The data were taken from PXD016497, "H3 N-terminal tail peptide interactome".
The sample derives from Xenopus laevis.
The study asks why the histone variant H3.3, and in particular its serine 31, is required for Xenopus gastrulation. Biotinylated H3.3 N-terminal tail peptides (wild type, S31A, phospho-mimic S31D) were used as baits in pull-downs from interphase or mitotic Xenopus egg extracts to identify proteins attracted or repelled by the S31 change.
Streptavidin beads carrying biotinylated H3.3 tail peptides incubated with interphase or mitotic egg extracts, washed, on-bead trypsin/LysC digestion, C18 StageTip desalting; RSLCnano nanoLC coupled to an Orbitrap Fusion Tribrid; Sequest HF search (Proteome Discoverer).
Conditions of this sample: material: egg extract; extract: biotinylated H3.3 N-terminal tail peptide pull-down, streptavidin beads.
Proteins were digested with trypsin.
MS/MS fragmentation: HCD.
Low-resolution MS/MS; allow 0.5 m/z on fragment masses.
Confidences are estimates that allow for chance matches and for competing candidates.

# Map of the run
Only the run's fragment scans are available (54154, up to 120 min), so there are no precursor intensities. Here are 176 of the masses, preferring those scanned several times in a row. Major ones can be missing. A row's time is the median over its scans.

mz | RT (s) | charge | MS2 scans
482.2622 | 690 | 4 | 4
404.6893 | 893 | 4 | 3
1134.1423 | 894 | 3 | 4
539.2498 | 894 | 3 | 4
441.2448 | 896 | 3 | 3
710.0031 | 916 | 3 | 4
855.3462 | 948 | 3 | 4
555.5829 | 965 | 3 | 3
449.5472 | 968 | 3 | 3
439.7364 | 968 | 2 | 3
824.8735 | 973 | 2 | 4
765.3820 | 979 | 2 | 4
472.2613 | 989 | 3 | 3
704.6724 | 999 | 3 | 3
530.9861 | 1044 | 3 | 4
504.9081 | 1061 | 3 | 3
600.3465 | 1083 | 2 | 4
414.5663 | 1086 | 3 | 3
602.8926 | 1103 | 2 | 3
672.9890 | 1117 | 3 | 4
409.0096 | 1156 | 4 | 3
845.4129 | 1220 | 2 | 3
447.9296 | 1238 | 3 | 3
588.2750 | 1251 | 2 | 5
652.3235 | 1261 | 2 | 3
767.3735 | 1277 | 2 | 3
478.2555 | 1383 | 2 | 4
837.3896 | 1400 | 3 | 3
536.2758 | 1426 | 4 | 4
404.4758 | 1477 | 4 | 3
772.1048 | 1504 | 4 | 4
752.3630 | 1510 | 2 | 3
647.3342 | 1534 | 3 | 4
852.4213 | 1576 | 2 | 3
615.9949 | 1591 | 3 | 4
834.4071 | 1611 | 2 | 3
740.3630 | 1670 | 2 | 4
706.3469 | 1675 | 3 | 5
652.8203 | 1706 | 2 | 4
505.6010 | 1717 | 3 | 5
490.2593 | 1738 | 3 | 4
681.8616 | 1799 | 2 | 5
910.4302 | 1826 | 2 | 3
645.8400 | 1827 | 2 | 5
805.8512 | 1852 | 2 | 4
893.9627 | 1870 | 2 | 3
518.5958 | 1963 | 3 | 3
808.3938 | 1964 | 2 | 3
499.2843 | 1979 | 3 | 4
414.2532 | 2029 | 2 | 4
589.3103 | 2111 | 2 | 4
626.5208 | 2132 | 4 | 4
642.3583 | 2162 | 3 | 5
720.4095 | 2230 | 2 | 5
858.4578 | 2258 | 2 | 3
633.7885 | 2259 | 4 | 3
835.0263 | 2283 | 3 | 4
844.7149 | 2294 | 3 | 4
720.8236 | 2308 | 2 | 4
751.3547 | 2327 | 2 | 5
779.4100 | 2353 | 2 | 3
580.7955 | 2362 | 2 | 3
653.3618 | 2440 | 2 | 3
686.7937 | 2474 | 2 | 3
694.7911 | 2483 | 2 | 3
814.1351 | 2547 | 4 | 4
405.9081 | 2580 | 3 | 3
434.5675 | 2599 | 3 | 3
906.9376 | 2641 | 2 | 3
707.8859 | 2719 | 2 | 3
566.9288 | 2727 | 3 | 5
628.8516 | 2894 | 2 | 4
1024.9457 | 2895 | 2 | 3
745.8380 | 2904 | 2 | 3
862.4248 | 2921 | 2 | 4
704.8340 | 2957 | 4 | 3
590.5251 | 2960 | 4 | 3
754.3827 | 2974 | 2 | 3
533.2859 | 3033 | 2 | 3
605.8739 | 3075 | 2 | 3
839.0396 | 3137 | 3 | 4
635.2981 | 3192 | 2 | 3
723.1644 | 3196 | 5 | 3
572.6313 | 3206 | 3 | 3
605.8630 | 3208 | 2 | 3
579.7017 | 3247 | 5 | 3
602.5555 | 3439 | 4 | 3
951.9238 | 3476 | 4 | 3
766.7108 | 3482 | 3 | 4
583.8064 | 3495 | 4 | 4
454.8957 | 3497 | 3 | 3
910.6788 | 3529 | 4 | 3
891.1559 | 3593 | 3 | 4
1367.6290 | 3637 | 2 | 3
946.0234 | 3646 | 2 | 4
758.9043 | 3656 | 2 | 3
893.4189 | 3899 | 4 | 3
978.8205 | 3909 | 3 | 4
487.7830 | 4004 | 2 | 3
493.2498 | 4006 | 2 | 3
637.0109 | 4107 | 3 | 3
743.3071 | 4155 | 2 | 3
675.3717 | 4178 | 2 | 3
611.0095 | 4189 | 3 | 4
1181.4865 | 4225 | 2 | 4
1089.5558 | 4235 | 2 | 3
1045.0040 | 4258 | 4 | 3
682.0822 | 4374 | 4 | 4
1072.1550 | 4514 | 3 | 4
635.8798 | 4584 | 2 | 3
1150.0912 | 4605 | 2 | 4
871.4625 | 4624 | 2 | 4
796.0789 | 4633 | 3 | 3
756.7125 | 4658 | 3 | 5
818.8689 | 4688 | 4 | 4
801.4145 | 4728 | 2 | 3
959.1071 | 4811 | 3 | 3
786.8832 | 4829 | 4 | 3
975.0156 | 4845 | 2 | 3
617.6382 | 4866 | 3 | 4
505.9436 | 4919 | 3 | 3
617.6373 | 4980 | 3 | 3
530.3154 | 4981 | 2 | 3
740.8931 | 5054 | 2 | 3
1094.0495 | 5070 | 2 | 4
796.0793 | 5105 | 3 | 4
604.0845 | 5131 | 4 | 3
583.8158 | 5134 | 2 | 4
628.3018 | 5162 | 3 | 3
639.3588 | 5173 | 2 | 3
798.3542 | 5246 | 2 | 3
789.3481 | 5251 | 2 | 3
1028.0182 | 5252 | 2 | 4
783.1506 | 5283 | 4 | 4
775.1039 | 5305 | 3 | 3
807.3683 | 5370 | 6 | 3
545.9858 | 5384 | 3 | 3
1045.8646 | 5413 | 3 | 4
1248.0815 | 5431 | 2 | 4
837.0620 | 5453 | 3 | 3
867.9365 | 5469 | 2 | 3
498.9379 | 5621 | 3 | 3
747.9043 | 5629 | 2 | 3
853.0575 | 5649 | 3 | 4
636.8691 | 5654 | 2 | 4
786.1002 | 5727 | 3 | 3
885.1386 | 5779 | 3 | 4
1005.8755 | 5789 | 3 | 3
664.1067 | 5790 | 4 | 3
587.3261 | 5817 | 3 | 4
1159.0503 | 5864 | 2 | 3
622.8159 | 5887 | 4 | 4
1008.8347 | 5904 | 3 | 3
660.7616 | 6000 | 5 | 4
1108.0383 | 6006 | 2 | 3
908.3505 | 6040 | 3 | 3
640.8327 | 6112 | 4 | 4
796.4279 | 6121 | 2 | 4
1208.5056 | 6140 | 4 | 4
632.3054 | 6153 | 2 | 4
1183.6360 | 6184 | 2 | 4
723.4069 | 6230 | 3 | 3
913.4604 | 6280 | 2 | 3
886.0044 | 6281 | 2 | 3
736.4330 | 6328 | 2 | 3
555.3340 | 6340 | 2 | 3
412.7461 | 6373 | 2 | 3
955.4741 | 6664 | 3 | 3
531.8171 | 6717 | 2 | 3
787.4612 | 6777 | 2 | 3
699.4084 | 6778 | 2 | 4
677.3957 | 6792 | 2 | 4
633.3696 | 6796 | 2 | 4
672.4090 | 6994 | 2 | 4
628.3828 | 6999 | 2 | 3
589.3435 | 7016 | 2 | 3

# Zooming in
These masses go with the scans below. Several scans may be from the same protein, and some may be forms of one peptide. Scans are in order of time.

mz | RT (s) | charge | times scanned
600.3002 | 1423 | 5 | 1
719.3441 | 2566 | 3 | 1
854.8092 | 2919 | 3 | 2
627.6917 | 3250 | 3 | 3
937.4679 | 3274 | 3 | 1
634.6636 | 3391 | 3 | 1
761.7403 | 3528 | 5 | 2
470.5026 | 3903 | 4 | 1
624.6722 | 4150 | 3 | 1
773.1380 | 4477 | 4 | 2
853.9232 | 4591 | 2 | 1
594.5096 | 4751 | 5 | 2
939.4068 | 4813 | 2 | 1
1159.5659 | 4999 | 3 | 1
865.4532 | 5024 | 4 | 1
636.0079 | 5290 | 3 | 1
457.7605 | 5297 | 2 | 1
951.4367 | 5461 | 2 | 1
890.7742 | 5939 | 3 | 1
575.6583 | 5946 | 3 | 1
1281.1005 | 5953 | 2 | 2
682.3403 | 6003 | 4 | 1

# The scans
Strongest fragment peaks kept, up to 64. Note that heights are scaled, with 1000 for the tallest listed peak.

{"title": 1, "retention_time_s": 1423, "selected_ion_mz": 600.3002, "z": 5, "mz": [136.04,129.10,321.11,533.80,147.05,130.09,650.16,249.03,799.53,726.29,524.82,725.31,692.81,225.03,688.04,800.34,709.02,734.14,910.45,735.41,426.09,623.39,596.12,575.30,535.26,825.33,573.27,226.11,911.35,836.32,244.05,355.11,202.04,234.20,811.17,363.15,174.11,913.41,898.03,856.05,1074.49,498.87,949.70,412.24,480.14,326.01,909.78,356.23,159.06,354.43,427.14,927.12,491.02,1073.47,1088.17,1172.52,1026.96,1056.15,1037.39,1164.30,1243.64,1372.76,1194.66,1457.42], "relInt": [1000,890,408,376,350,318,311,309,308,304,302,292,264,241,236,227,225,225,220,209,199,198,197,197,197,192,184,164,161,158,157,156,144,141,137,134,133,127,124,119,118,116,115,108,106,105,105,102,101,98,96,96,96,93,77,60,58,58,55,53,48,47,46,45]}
Interpretation: NSSYVHGGLDANGKPQEAVYGQAEIHKK [0.90]
Matched peaks: 129.10 -> y1-H2O; 136.04 -> Imm-Y; 147.05 -> y1; 174.11 -> a2; 202.04 -> b2; 363.15 -> y6++; 412.24 -> y3; 688.04 -> b6; 725.31 -> y6; 799.53 -> y14++; 825.33 -> b24+++; 836.32 -> y7-NH3; 910.45 -> y8; 911.35 -> y8 iso1; 913.41 -> b18++; 1073.47 -> y9; 1164.30 -> b23-NH3++; 1243.64 -> y11; 1372.76 -> y12

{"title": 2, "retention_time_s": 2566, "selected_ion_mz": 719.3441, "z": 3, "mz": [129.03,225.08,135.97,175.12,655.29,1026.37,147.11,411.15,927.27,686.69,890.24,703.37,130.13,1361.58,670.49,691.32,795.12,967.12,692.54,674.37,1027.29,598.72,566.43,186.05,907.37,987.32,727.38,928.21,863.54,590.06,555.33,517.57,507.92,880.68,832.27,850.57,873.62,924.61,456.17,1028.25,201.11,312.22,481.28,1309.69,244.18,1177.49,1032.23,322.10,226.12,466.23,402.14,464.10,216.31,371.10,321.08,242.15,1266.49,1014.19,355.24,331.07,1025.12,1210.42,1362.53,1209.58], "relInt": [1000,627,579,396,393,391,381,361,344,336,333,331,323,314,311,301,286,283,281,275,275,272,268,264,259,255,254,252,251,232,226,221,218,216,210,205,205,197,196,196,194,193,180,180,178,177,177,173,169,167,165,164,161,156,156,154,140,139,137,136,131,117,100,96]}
Interpretation: SHWPSSLPSSEAYTAVGSHR [0.99]
Matched peaks: 135.97 -> Imm-Y; 175.12 -> y1; 225.08 -> b2; 312.22 -> y2; 411.15 -> b3; 456.17 -> y4; 481.28 -> y9++ or b9-H2O++; 555.33 -> y5; 598.72 -> b11++; 727.38 -> y7; 873.62 -> y17++; 890.24 -> y8; 1177.49 -> y11; 1266.49 -> b12; 1361.58 -> y13; 1362.53 -> y13 iso1

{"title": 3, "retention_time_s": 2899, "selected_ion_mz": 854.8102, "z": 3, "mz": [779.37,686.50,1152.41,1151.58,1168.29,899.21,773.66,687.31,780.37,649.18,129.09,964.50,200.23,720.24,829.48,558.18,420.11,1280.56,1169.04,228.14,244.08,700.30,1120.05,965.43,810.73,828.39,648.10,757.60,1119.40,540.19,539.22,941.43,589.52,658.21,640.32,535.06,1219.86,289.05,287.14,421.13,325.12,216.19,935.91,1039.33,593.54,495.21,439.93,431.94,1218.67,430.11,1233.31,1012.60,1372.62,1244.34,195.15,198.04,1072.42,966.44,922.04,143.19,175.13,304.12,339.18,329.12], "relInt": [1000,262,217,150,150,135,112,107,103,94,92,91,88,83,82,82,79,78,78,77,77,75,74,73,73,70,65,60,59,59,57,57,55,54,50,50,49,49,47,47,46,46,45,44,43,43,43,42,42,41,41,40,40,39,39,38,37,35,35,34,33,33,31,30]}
Interpretation: NLPPSGTVPASGIPPHVIKAPASQAR [0.90]
Matched peaks: 175.13 -> y1; 200.23 -> a2; 325.12 -> b3; 589.52 -> y11++; 649.18 -> b7-H2O; 686.50 -> y13++; 700.30 -> y7; 779.37 -> y24+++; 828.39 -> y8; 899.21 -> y18++; 941.43 -> y9; 1168.29 -> y24++

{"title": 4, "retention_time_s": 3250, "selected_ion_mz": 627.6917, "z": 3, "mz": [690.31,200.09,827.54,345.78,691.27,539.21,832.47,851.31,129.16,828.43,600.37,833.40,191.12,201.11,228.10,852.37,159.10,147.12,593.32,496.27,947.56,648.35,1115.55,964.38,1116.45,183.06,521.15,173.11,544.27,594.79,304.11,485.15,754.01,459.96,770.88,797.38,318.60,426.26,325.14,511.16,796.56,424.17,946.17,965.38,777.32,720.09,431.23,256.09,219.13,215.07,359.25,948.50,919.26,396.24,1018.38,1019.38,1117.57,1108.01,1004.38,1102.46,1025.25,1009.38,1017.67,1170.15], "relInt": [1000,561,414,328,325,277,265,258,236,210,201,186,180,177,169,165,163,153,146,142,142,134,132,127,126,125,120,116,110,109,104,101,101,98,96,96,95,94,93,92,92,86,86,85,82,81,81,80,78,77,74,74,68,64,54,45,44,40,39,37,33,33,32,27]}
Compared with scan 3, this peptide measures about 681.36 Da lighter. Shared peaks include that scan's b3. Shifted by that mass, divided by the ion's charge: that scan's y8 to 147.12 (y1 here), y13++ to 345.78 (y6++ here), y24++ to 827.54 (y17++ here).
Interpretation: NLPPSGTVPASGIPPHVIK [0.99]
Matched peaks: 147.12 -> y1; 200.09 -> a2; 228.10 -> b2; 325.14 -> b3; 345.78 -> y6++; 359.25 -> y3; 496.27 -> y4; 511.16 -> b11++; 593.32 -> y5; 690.31 -> y6; 691.27 -> y6 iso1; 827.54 -> y17++; 947.56 -> y9; 948.50 -> y9 iso1; 1004.38 -> b11-NH3; 1115.55 -> y11

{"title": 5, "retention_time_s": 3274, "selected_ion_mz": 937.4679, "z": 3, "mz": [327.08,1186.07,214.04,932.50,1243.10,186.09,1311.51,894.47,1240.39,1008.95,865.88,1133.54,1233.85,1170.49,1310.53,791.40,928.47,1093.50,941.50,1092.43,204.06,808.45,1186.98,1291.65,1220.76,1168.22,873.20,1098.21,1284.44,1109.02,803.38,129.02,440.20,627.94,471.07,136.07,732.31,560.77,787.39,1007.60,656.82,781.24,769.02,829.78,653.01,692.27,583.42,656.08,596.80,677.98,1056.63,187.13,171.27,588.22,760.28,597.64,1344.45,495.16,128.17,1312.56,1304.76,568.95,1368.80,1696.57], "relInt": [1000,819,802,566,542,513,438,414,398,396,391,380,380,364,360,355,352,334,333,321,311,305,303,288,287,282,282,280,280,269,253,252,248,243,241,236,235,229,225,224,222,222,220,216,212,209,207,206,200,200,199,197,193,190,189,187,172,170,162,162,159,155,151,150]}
Interpretation: NVIIWGNHSSTQYPDASHASVTLQGK [0.99]
Matched peaks: 129.02 -> y1-H2O; 136.07 -> Imm-Y; 186.09 -> a2 or y2-H2O; 204.06 -> y2; 214.04 -> b2; 327.08 -> b3; 440.20 -> b4; 471.07 -> y9++; 656.08 -> y13++; 732.31 -> y7; 791.40 -> y22+++; 803.38 -> y8; 1007.60 -> y19++; 1093.50 -> y21++; 1186.07 -> y22++; 1240.39 -> b23++; 1310.53 -> y13

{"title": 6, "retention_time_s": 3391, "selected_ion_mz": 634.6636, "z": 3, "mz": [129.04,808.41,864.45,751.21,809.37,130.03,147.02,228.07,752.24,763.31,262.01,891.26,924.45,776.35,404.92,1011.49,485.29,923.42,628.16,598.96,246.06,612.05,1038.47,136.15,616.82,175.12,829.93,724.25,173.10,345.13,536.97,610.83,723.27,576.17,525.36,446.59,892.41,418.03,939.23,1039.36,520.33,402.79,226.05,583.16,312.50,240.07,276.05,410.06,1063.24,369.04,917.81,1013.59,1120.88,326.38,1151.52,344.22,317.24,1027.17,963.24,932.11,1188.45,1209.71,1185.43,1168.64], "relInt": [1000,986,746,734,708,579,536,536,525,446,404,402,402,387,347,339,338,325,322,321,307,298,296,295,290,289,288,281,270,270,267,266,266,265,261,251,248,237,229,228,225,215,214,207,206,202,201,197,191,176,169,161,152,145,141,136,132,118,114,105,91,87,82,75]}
Interpretation: SRGFGFVLFKESEGVDK [0.99]
Matched peaks: 129.04 -> y1-H2O; 147.02 -> y1; 226.05 -> b2-H2O; 262.01 -> y2; 446.59 -> y8++ or b12-H2O+++; 576.17 -> y10++; 616.82 -> y11-H2O++; 751.21 -> b7; 763.31 -> y7; 829.93 -> y15++; 864.45 -> b8; 891.26 -> y8; 892.41 -> y8 iso1; 1011.49 -> b9; 1038.47 -> y9; 1039.36 -> y9 iso1; 1151.52 -> y10

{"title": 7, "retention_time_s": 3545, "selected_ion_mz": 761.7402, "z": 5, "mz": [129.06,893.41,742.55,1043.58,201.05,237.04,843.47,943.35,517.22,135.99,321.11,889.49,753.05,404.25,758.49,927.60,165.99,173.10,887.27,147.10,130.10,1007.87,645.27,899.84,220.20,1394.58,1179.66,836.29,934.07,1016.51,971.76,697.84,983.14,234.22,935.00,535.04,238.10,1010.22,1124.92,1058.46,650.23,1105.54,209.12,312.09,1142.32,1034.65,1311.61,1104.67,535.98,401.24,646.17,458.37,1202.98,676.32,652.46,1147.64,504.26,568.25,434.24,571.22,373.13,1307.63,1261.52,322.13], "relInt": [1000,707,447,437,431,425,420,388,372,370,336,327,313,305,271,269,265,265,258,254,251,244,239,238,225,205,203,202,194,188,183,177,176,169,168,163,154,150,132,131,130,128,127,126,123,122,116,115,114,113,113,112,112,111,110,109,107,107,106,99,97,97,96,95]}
Interpretation: unknown

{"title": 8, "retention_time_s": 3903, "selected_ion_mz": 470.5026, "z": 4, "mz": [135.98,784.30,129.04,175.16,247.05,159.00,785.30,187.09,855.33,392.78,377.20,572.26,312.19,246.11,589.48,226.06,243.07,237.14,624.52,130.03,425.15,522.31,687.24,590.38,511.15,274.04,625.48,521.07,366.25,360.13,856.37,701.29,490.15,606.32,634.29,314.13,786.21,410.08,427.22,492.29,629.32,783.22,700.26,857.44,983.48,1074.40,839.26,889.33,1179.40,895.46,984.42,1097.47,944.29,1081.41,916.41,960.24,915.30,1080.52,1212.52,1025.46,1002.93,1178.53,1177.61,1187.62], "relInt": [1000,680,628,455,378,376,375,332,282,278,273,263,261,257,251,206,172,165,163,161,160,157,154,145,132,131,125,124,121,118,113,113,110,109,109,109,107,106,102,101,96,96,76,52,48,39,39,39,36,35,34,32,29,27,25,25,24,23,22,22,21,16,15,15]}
Interpretation: QYYTLLNKAPDFLHR [0.99]
Matched peaks: 135.98 -> Imm-Y; 175.16 -> y1; 274.04 -> b2-H2O; 312.19 -> y2; 392.78 -> y6++; 425.15 -> y3; 492.29 -> y8++; 572.26 -> y4; 606.32 -> y10++; 687.24 -> y5; 784.30 -> y6; 785.30 -> y6 iso1; 855.33 -> y7; 856.37 -> y7 iso1; 983.48 -> y8; 984.42 -> y8 iso1; 1080.52 -> y9-NH3; 1097.47 -> y9

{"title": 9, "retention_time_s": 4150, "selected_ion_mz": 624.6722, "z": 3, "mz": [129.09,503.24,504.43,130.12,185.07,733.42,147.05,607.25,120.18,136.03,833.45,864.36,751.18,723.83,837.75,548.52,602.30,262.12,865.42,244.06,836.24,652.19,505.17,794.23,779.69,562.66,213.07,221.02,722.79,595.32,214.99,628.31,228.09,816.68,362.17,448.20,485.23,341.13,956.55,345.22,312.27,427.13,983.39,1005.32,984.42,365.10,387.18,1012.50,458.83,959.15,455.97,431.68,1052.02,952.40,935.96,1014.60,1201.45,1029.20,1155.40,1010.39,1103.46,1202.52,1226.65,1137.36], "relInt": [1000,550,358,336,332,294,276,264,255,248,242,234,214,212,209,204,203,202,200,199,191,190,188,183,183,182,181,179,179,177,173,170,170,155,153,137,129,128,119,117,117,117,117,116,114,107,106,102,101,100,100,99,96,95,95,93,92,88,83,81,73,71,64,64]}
Interpretation: SRGFGFVLFKDAVSVDK [0.99]
Matched peaks: 129.09 -> y1-H2O; 147.05 -> y1; 244.06 -> b2; 262.12 -> y2; 431.68 -> y8++; 448.20 -> y4 or b4; 505.17 -> b5; 628.31 -> b11++; 652.19 -> b6; 751.18 -> b7; 864.36 -> b8; 1103.46 -> y10-H2O; 1226.65 -> a11

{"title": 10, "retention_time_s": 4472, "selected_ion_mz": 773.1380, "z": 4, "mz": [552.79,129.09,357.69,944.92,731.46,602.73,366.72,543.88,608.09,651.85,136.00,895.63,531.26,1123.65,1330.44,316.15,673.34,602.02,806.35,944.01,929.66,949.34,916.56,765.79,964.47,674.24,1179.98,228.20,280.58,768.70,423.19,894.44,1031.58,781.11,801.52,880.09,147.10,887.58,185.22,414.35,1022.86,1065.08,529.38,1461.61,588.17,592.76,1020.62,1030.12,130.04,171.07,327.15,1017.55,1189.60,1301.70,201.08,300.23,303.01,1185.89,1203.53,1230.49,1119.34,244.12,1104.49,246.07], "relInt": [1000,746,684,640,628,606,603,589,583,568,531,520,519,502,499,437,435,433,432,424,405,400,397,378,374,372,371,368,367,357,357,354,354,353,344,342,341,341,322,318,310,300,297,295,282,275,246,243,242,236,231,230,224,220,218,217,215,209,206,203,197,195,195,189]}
Interpretation: HVDAHATLSDGVVVQVMGELSNNGQPMRK [0.99]
Matched peaks: 129.09 -> y1-H2O; 147.10 -> y1; 280.58 -> b5++; 303.01 -> y2; 316.15 -> b6++; 366.72 -> b7++; 423.19 -> b4 or b8++; 531.26 -> y4; 552.79 -> b11++; 651.85 -> b13++; 731.46 -> y13++; 765.79 -> b15++; 768.70 -> precursor-H2O++++; 781.11 -> y14++; 894.44 -> y16++; 944.01 -> y17++; 1030.12 -> b20++; 1031.58 -> y9; 1104.49 -> b11; 1179.98 -> y22++; 1203.53 -> b12; 1230.49 -> y23++; 1330.44 -> y12; 1461.61 -> y13

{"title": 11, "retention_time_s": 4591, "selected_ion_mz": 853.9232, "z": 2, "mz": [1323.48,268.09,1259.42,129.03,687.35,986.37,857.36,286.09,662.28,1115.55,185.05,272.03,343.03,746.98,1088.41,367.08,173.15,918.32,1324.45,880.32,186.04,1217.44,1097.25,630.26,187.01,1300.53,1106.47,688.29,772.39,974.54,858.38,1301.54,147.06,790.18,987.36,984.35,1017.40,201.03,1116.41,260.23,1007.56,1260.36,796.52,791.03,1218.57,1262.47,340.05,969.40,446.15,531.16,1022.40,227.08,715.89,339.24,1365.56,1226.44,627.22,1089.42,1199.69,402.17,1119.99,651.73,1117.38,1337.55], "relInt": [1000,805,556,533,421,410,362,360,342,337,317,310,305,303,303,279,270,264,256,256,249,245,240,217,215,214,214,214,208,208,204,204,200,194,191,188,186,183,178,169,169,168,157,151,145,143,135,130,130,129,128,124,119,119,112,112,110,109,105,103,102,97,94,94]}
Interpretation: DVGAFEAVKNDDWLK [0.99]
Matched peaks: 129.03 -> y1-H2O; 147.06 -> y1; 272.03 -> b3; 343.03 -> b4; 446.15 -> y3; 746.98 -> y13++; 790.18 -> y6; 796.52 -> y14++; 918.32 -> y7; 1017.40 -> y8; 1088.41 -> y9; 1089.42 -> y9 iso1; 1217.44 -> y10; 1218.57 -> y10 iso1

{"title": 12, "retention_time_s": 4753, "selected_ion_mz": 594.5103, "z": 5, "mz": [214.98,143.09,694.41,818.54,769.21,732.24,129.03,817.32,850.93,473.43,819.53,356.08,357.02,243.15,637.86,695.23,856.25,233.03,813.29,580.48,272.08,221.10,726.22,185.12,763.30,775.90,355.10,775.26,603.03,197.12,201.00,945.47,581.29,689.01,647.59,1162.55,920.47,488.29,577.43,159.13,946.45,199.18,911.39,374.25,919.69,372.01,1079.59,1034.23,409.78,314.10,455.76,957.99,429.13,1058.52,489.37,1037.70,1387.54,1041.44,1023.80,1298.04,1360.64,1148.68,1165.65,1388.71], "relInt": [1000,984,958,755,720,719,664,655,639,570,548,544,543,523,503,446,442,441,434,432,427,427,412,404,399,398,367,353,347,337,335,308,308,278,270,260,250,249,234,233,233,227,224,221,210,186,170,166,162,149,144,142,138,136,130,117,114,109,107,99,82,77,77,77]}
Interpretation: AAELEMELNEHTLVIDTLKDVDQGRK picked at isotope +1 [0.90]
Matched peaks: 129.03 -> y1-H2O; 143.09 -> b2; 272.08 -> b3; 473.43 -> y8++; 488.29 -> y4; 580.48 -> y10++; 603.03 -> y5; 637.86 -> y11++; 694.41 -> y18+++ or y12++; 732.24 -> y19+++ or b13-H2O++; 775.26 -> y20+++; 817.32 -> y7; 850.93 -> y15++; 919.69 -> y16++; 945.47 -> y8; 946.45 -> y8 iso1; 1041.44 -> y18++ or y9-NH3; 1058.52 -> y9; 1162.55 -> y20++; 1387.54 -> y12; 1388.71 -> y12 iso1

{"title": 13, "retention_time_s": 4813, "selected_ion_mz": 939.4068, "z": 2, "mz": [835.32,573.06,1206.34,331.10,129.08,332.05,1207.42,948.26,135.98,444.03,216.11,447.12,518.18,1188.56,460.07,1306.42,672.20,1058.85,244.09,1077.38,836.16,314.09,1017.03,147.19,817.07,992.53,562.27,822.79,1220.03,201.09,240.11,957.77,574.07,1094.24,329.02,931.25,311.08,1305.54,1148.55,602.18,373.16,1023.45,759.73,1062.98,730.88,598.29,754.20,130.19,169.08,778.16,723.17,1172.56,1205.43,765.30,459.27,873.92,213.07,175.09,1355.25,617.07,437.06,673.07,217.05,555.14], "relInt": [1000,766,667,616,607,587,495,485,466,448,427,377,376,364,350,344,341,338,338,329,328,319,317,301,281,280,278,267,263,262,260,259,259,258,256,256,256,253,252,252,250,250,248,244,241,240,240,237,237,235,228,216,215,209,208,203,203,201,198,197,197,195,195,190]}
Interpretation: [+42.0106]-ASQDEVEELGMEADGQK [0.99]
Matched peaks: 129.08 -> y1-H2O; 147.19 -> y1; 201.09 -> b2; 311.08 -> b3-H2O; 314.09 -> y3-H2O; 329.02 -> b3; 444.03 -> b4; 447.12 -> y4; 518.18 -> y5; 555.14 -> b5-H2O; 573.06 -> b5; 574.07 -> b5 iso1; 672.20 -> b6; 673.07 -> b6 iso1; 778.16 -> y7; 835.32 -> y8; 836.16 -> y8 iso1; 873.92 -> y16-H2O++; 948.26 -> y9; 1077.38 -> y10; 1206.34 -> y11; 1207.42 -> y11 iso1; 1305.54 -> y12

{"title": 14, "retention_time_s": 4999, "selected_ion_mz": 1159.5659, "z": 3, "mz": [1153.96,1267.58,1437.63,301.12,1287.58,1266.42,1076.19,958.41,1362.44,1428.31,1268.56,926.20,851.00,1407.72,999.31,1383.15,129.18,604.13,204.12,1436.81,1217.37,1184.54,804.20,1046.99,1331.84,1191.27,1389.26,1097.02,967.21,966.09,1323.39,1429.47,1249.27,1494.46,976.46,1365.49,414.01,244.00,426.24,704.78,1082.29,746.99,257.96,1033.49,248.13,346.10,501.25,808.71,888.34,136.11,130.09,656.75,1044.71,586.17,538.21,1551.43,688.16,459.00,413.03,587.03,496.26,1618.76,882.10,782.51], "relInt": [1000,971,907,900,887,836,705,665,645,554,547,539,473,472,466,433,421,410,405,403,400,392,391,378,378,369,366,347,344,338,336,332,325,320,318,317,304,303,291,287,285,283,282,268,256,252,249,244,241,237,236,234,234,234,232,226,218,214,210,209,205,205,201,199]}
Interpretation: QFSLQPNQANQEESGVLIKVPDTTDYSADPGK [0.90]
Matched peaks: 136.11 -> Imm-Y; 204.12 -> y2; 248.13 -> a2; 257.96 -> b2-H2O; 301.12 -> y3; 346.10 -> b3-NH3; 586.17 -> b5-H2O; 604.13 -> b5; 888.34 -> y25+++; 926.20 -> y26+++; 958.41 -> y27+++; 1046.99 -> y20++; 1266.42 -> y12; 1267.58 -> y24++; 1331.84 -> y25++; 1365.49 -> y13; 1437.63 -> y27++

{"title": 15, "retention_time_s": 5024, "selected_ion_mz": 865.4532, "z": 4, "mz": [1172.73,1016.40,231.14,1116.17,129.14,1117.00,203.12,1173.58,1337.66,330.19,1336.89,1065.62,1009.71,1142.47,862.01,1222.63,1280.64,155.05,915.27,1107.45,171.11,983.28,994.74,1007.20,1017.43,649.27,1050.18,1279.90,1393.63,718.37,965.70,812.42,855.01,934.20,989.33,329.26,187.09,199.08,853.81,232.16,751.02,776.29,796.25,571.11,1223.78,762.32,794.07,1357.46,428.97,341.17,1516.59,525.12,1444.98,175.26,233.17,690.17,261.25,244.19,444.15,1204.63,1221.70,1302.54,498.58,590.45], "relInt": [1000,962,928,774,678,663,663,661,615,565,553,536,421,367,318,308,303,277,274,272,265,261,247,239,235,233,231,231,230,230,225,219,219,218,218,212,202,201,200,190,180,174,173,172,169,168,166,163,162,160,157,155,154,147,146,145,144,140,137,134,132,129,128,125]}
Interpretation: VMVVGSTINDVLTVTTPKETIQQEVKEEENK [0.90]
Matched peaks: 129.14 -> y1-H2O; 203.12 -> a2; 231.14 -> b2; 261.25 -> y2; 330.19 -> b3; 776.29 -> y6; 853.81 -> y22+++; 915.27 -> y15++; 965.70 -> y16++; 1007.20 -> y17-H2O++; 1016.40 -> b10 or y17++; 1065.62 -> y18++; 1116.17 -> y19++; 1172.73 -> y20++; 1222.63 -> y21++; 1279.90 -> y22++; 1336.89 -> y23++; 1393.63 -> y24++

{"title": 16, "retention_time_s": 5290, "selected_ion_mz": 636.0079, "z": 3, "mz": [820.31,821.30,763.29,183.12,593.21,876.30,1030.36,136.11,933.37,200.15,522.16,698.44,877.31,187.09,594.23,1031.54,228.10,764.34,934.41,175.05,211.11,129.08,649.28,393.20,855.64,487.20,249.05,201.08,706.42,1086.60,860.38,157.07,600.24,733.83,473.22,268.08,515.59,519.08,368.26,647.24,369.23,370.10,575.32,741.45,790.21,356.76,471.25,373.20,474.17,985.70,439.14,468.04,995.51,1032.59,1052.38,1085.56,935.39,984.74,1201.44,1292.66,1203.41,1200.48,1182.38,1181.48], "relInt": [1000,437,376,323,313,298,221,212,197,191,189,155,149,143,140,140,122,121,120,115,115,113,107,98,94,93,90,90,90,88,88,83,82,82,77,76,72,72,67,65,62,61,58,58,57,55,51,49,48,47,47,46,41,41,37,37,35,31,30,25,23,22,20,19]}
Interpretation: NLDKEYLPIGGLAEFAR [0.99]
Matched peaks: 136.11 -> Imm-Y; 157.07 -> y1-H2O; 175.05 -> y1; 228.10 -> b2; 393.20 -> y3; 471.25 -> b4; 487.20 -> b8++; 522.16 -> y4; 593.21 -> y5; 594.23 -> y5 iso1; 600.24 -> b5; 706.42 -> y6; 763.29 -> y7 or b6; 820.31 -> y8; 821.30 -> y8 iso1; 876.30 -> b7; 877.31 -> b7 iso1; 933.37 -> y9; 934.41 -> y9 iso1; 1030.36 -> y10; 1031.54 -> y10 iso1; 1086.60 -> b9; 1200.48 -> b11

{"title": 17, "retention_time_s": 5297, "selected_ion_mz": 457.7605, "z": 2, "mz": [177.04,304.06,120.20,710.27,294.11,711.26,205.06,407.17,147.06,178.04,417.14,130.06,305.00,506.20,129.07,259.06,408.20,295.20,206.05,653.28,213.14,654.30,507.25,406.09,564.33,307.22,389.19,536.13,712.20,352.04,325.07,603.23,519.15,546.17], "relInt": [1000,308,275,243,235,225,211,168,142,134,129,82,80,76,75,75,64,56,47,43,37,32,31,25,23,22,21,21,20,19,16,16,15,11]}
Interpretation: GFGFVLFK [0.99]
Matched peaks: 129.07 -> y1-H2O; 130.06 -> y1-NH3; 147.06 -> y1; 177.04 -> a2; 205.06 -> b2; 294.11 -> y2; 389.19 -> y3-H2O; 407.17 -> y3; 408.20 -> y3 iso1; 506.20 -> y4; 507.25 -> y4 iso1; 603.23 -> b6-H2O; 653.28 -> y5; 710.27 -> y6

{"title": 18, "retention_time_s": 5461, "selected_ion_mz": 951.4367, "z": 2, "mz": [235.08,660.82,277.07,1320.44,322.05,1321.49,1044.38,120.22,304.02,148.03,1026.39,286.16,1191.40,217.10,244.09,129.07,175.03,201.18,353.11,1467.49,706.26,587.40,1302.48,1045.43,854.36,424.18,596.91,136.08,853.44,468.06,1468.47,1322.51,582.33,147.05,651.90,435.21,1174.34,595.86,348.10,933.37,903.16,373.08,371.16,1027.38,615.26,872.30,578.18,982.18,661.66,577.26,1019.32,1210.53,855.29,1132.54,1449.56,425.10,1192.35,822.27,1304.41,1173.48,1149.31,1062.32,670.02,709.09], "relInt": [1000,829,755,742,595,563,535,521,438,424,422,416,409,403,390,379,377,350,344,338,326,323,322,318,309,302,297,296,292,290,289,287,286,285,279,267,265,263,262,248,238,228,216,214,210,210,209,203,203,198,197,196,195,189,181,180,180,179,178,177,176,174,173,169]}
Interpretation: ELQDEKETAFEFLSSE [0.99]
Matched peaks: 120.22 -> Imm-F; 148.03 -> y1; 235.08 -> y2; 322.05 -> y3; 353.11 -> b3-H2O; 371.16 -> b3; 435.21 -> y4; 468.06 -> b4-H2O; 582.33 -> y5; 615.26 -> b5; 660.82 -> b11++; 709.09 -> y12++; 854.36 -> b7-H2O; 872.30 -> b7; 1026.39 -> b9-H2O; 1044.38 -> b9; 1045.43 -> b9 iso1; 1173.48 -> b10-H2O; 1174.34 -> b10-NH3; 1191.40 -> b10; 1192.35 -> b10 iso1; 1302.48 -> b11-H2O; 1320.44 -> b11; 1321.49 -> b11 iso1; 1449.56 -> b12-H2O; 1467.49 -> b12; 1468.47 -> b12 iso1

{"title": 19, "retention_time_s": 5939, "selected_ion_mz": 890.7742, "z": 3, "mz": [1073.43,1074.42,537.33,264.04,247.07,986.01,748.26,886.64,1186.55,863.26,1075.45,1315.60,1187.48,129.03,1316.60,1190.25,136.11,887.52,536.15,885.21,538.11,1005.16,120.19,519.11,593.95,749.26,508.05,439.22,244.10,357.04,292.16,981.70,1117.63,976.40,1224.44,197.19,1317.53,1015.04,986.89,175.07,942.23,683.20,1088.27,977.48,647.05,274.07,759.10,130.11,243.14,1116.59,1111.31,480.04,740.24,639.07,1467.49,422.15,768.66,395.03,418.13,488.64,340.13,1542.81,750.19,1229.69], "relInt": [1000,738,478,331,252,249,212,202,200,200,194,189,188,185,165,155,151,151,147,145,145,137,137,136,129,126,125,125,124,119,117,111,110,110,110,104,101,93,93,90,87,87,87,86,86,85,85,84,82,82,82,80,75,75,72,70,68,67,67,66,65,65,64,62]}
Interpretation: QYFGGFGEIENIELPIDTKTNER [0.99]
Matched peaks: 136.11 -> Imm-Y; 175.07 -> y1; 264.04 -> a2; 274.07 -> b2-H2O; 292.16 -> b2; 418.13 -> y3; 422.15 -> b3-NH3; 439.22 -> b3 or y11+++; 488.64 -> y8++; 519.11 -> y4; 536.15 -> b5-NH3; 537.33 -> y9++; 593.95 -> y10++; 683.20 -> b6-NH3; 740.24 -> b7-NH3; 748.26 -> y6; 749.26 -> y6 iso1; 863.26 -> y7; 976.40 -> y8; 977.48 -> y8 iso1; 986.01 -> y17++; 1073.43 -> y9; 1074.42 -> y9 iso1; 1088.27 -> y19++; 1111.31 -> b10-NH3; 1116.59 -> y20++; 1186.55 -> y10; 1187.48 -> y10 iso1; 1190.25 -> y21++; 1224.44 -> b11-H2O; 1315.60 -> y11; 1316.60 -> y11 iso1; 1467.49 -> b13-NH3; 1542.81 -> y13

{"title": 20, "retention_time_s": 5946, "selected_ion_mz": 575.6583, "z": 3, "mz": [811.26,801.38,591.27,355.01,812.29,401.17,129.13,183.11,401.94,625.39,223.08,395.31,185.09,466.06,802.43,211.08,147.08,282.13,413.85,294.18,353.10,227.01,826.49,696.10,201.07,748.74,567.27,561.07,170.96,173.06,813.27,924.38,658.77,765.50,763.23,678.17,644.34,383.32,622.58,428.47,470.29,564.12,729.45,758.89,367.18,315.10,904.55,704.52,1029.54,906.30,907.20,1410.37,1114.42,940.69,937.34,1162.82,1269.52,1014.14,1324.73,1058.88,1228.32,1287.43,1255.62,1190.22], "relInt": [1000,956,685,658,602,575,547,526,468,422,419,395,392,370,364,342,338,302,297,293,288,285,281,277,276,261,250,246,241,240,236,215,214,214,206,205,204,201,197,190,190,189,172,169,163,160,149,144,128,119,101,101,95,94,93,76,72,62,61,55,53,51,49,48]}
Interpretation: HNTLTEDIPIAIIFK [0.99]
Matched peaks: 129.13 -> y1-H2O; 147.08 -> y1; 294.18 -> y2; 353.10 -> b3; 401.17 -> y7++; 466.06 -> b4; 567.27 -> b5; 591.27 -> y5; 678.17 -> b6-H2O or y12-H2O++; 696.10 -> b6; 704.52 -> y6; 801.38 -> y7; 802.43 -> y7 iso1; 811.26 -> b7; 812.29 -> b7 iso1; 906.30 -> b8-H2O; 924.38 -> b8; 1029.54 -> y9

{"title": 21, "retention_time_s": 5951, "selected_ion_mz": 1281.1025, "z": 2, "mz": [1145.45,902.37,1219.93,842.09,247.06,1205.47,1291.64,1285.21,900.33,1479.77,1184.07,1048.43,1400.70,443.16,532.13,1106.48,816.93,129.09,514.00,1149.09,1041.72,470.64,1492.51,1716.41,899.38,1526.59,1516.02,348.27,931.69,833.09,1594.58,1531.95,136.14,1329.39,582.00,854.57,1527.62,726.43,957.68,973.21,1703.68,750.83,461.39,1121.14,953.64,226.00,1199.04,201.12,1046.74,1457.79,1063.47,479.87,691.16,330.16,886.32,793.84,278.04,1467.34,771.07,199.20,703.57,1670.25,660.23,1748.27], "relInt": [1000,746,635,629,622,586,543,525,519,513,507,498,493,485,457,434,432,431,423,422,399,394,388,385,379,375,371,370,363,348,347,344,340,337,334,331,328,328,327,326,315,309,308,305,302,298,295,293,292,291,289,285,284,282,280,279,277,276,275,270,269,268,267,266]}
Interpretation: MDITAKELQDEKETAFEFLSSE [0.85]
Matched peaks: 247.06 -> b2; 443.16 -> b4-H2O; 532.13 -> b5; 582.00 -> y5; 660.23 -> b6; 771.07 -> b7-H2O; 816.93 -> b14++; 902.37 -> b8; 1145.45 -> b10; 1703.68 -> b15

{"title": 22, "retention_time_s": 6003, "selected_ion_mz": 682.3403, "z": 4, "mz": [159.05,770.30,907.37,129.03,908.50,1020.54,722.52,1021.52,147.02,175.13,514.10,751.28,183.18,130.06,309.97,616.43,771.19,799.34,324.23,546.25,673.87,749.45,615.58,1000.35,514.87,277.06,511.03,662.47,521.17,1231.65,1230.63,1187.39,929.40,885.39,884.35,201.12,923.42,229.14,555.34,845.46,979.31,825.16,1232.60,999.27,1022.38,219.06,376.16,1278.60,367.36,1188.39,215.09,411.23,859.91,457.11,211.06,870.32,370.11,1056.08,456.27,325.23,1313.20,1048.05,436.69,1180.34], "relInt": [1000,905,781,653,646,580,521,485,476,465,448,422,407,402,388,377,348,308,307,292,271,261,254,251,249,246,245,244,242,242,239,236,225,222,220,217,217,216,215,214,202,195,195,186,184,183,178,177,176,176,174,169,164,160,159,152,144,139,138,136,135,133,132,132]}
Interpretation: SSWWSHVEMGPPDPILGVTEAFKR [0.99]
Matched peaks: 147.02 -> a2; 159.05 -> Imm-W; 175.13 -> y1; 376.16 -> y6++; 511.03 -> y9++; 514.10 -> y14+++; 521.17 -> y4; 673.87 -> y12++; 751.28 -> y6; 770.30 -> y14++; 799.34 -> y15++; 870.32 -> b7; 907.37 -> y8; 929.40 -> y17++; 999.27 -> b8; 1020.54 -> y9; 1187.39 -> b10; 1188.39 -> b10 iso1; 1230.63 -> y11

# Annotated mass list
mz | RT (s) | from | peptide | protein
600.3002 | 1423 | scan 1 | NSSYVHGGLDANGKPQEAVYGQAEIHKK | g3bp2.L
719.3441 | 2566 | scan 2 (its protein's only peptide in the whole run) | SHWPSSLPSSEAYTAVGSHR | cert1.S (rests on one peptide)
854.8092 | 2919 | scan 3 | NLPPSGTVPASGIPPHVIKAPASQAR | g3bp2.L
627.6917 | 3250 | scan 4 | NLPPSGTVPASGIPPHVIK | g3bp2.L
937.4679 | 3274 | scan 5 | NVIIWGNHSSTQYPDASHASVTLQGK | mdh1
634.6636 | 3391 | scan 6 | SRGFGFVLFKESEGVDK | a variant or close relative of hnrnpdl-a
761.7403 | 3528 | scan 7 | not assigned | -
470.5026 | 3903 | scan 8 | QYYTLLNKAPDFLHR | g3bp2.L
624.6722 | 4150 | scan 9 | SRGFGFVLFKDAVSVDK | hnrnpdl-a (or a close relative)
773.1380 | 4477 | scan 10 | HVDAHATLSDGVVVQVMGELSNNGQPMRK | g3bp2.L
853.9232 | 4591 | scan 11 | DVGAFEAVKNDDWLK | mdh1
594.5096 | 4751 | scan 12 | AAELEMELNEHTLVIDTLKDVDQGRK picked at isotope +1 | Prefoldin subunit 2 (A0A1L8F506)
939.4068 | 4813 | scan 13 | [+42.0106]-ASQDEVEELGMEADGQK | Ubiquitin-like domain-containing protein (A0A974H478)
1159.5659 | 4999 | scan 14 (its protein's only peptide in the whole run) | QFSLQPNQANQEESGVLIKVPDTTDYSADPGK | trmt1l.S (rests on one peptide)
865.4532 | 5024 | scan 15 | VMVVGSTINDVLTVTTPKETIQQEVKEEENK | Ubiquitin-like domain-containing protein (A0A974H478)
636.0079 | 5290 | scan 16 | NLDKEYLPIGGLAEFAR | got2.L
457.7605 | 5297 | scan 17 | GFGFVLFK | hnrnpdl-a (or a close relative)
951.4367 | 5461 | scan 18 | ELQDEKETAFEFLSSE | mdh1
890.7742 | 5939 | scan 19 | QYFGGFGEIENIELPIDTKTNER | hnrnpdl-a
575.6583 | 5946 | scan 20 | HNTLTEDIPIAIIFK | polr3b.S
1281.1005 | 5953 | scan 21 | MDITAKELQDEKETAFEFLSSE | mdh1
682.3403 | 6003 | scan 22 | SSWWSHVEMGPPDPILGVTEAFKR | got2.L

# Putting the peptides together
- Scans 1, 3, 4, 8 and 10: 5 peptides of G3BP stress granule assembly factor 2 L homeolog isoform X1 (g3bp2.L, A0A8J0UCJ4). These scans cover residues 30-44, 49-76, 91-119 and 270-295 of its 500 residues.
- Scans 5, 11, 18 and 21: 4 peptides of Malate dehydrogenase, cytoplasmic (mdh1, Q6PAB3). These scans cover residues 180-220 and 313-334 of its 334 residues.
- Scans 6, 9, 17 and 19: 4 peptides of Heterogeneous nuclear ribonucleoprotein D-like-A (hnrnpdl-a, Q7ZX83) or of its close relatives.
- Scans 13 and 15: 2 peptides of Ubiquitin-like domain-containing protein (XELAEV_18045382mg, A0A974H478). These scans cover residues 2-18 and 125-155 of its 284 residues.
- Scans 16 and 22: 2 peptides of Aspartate aminotransferase (got2.L, Q7SZS3). These scans cover residues 27-50 and 88-104 of its 427 residues.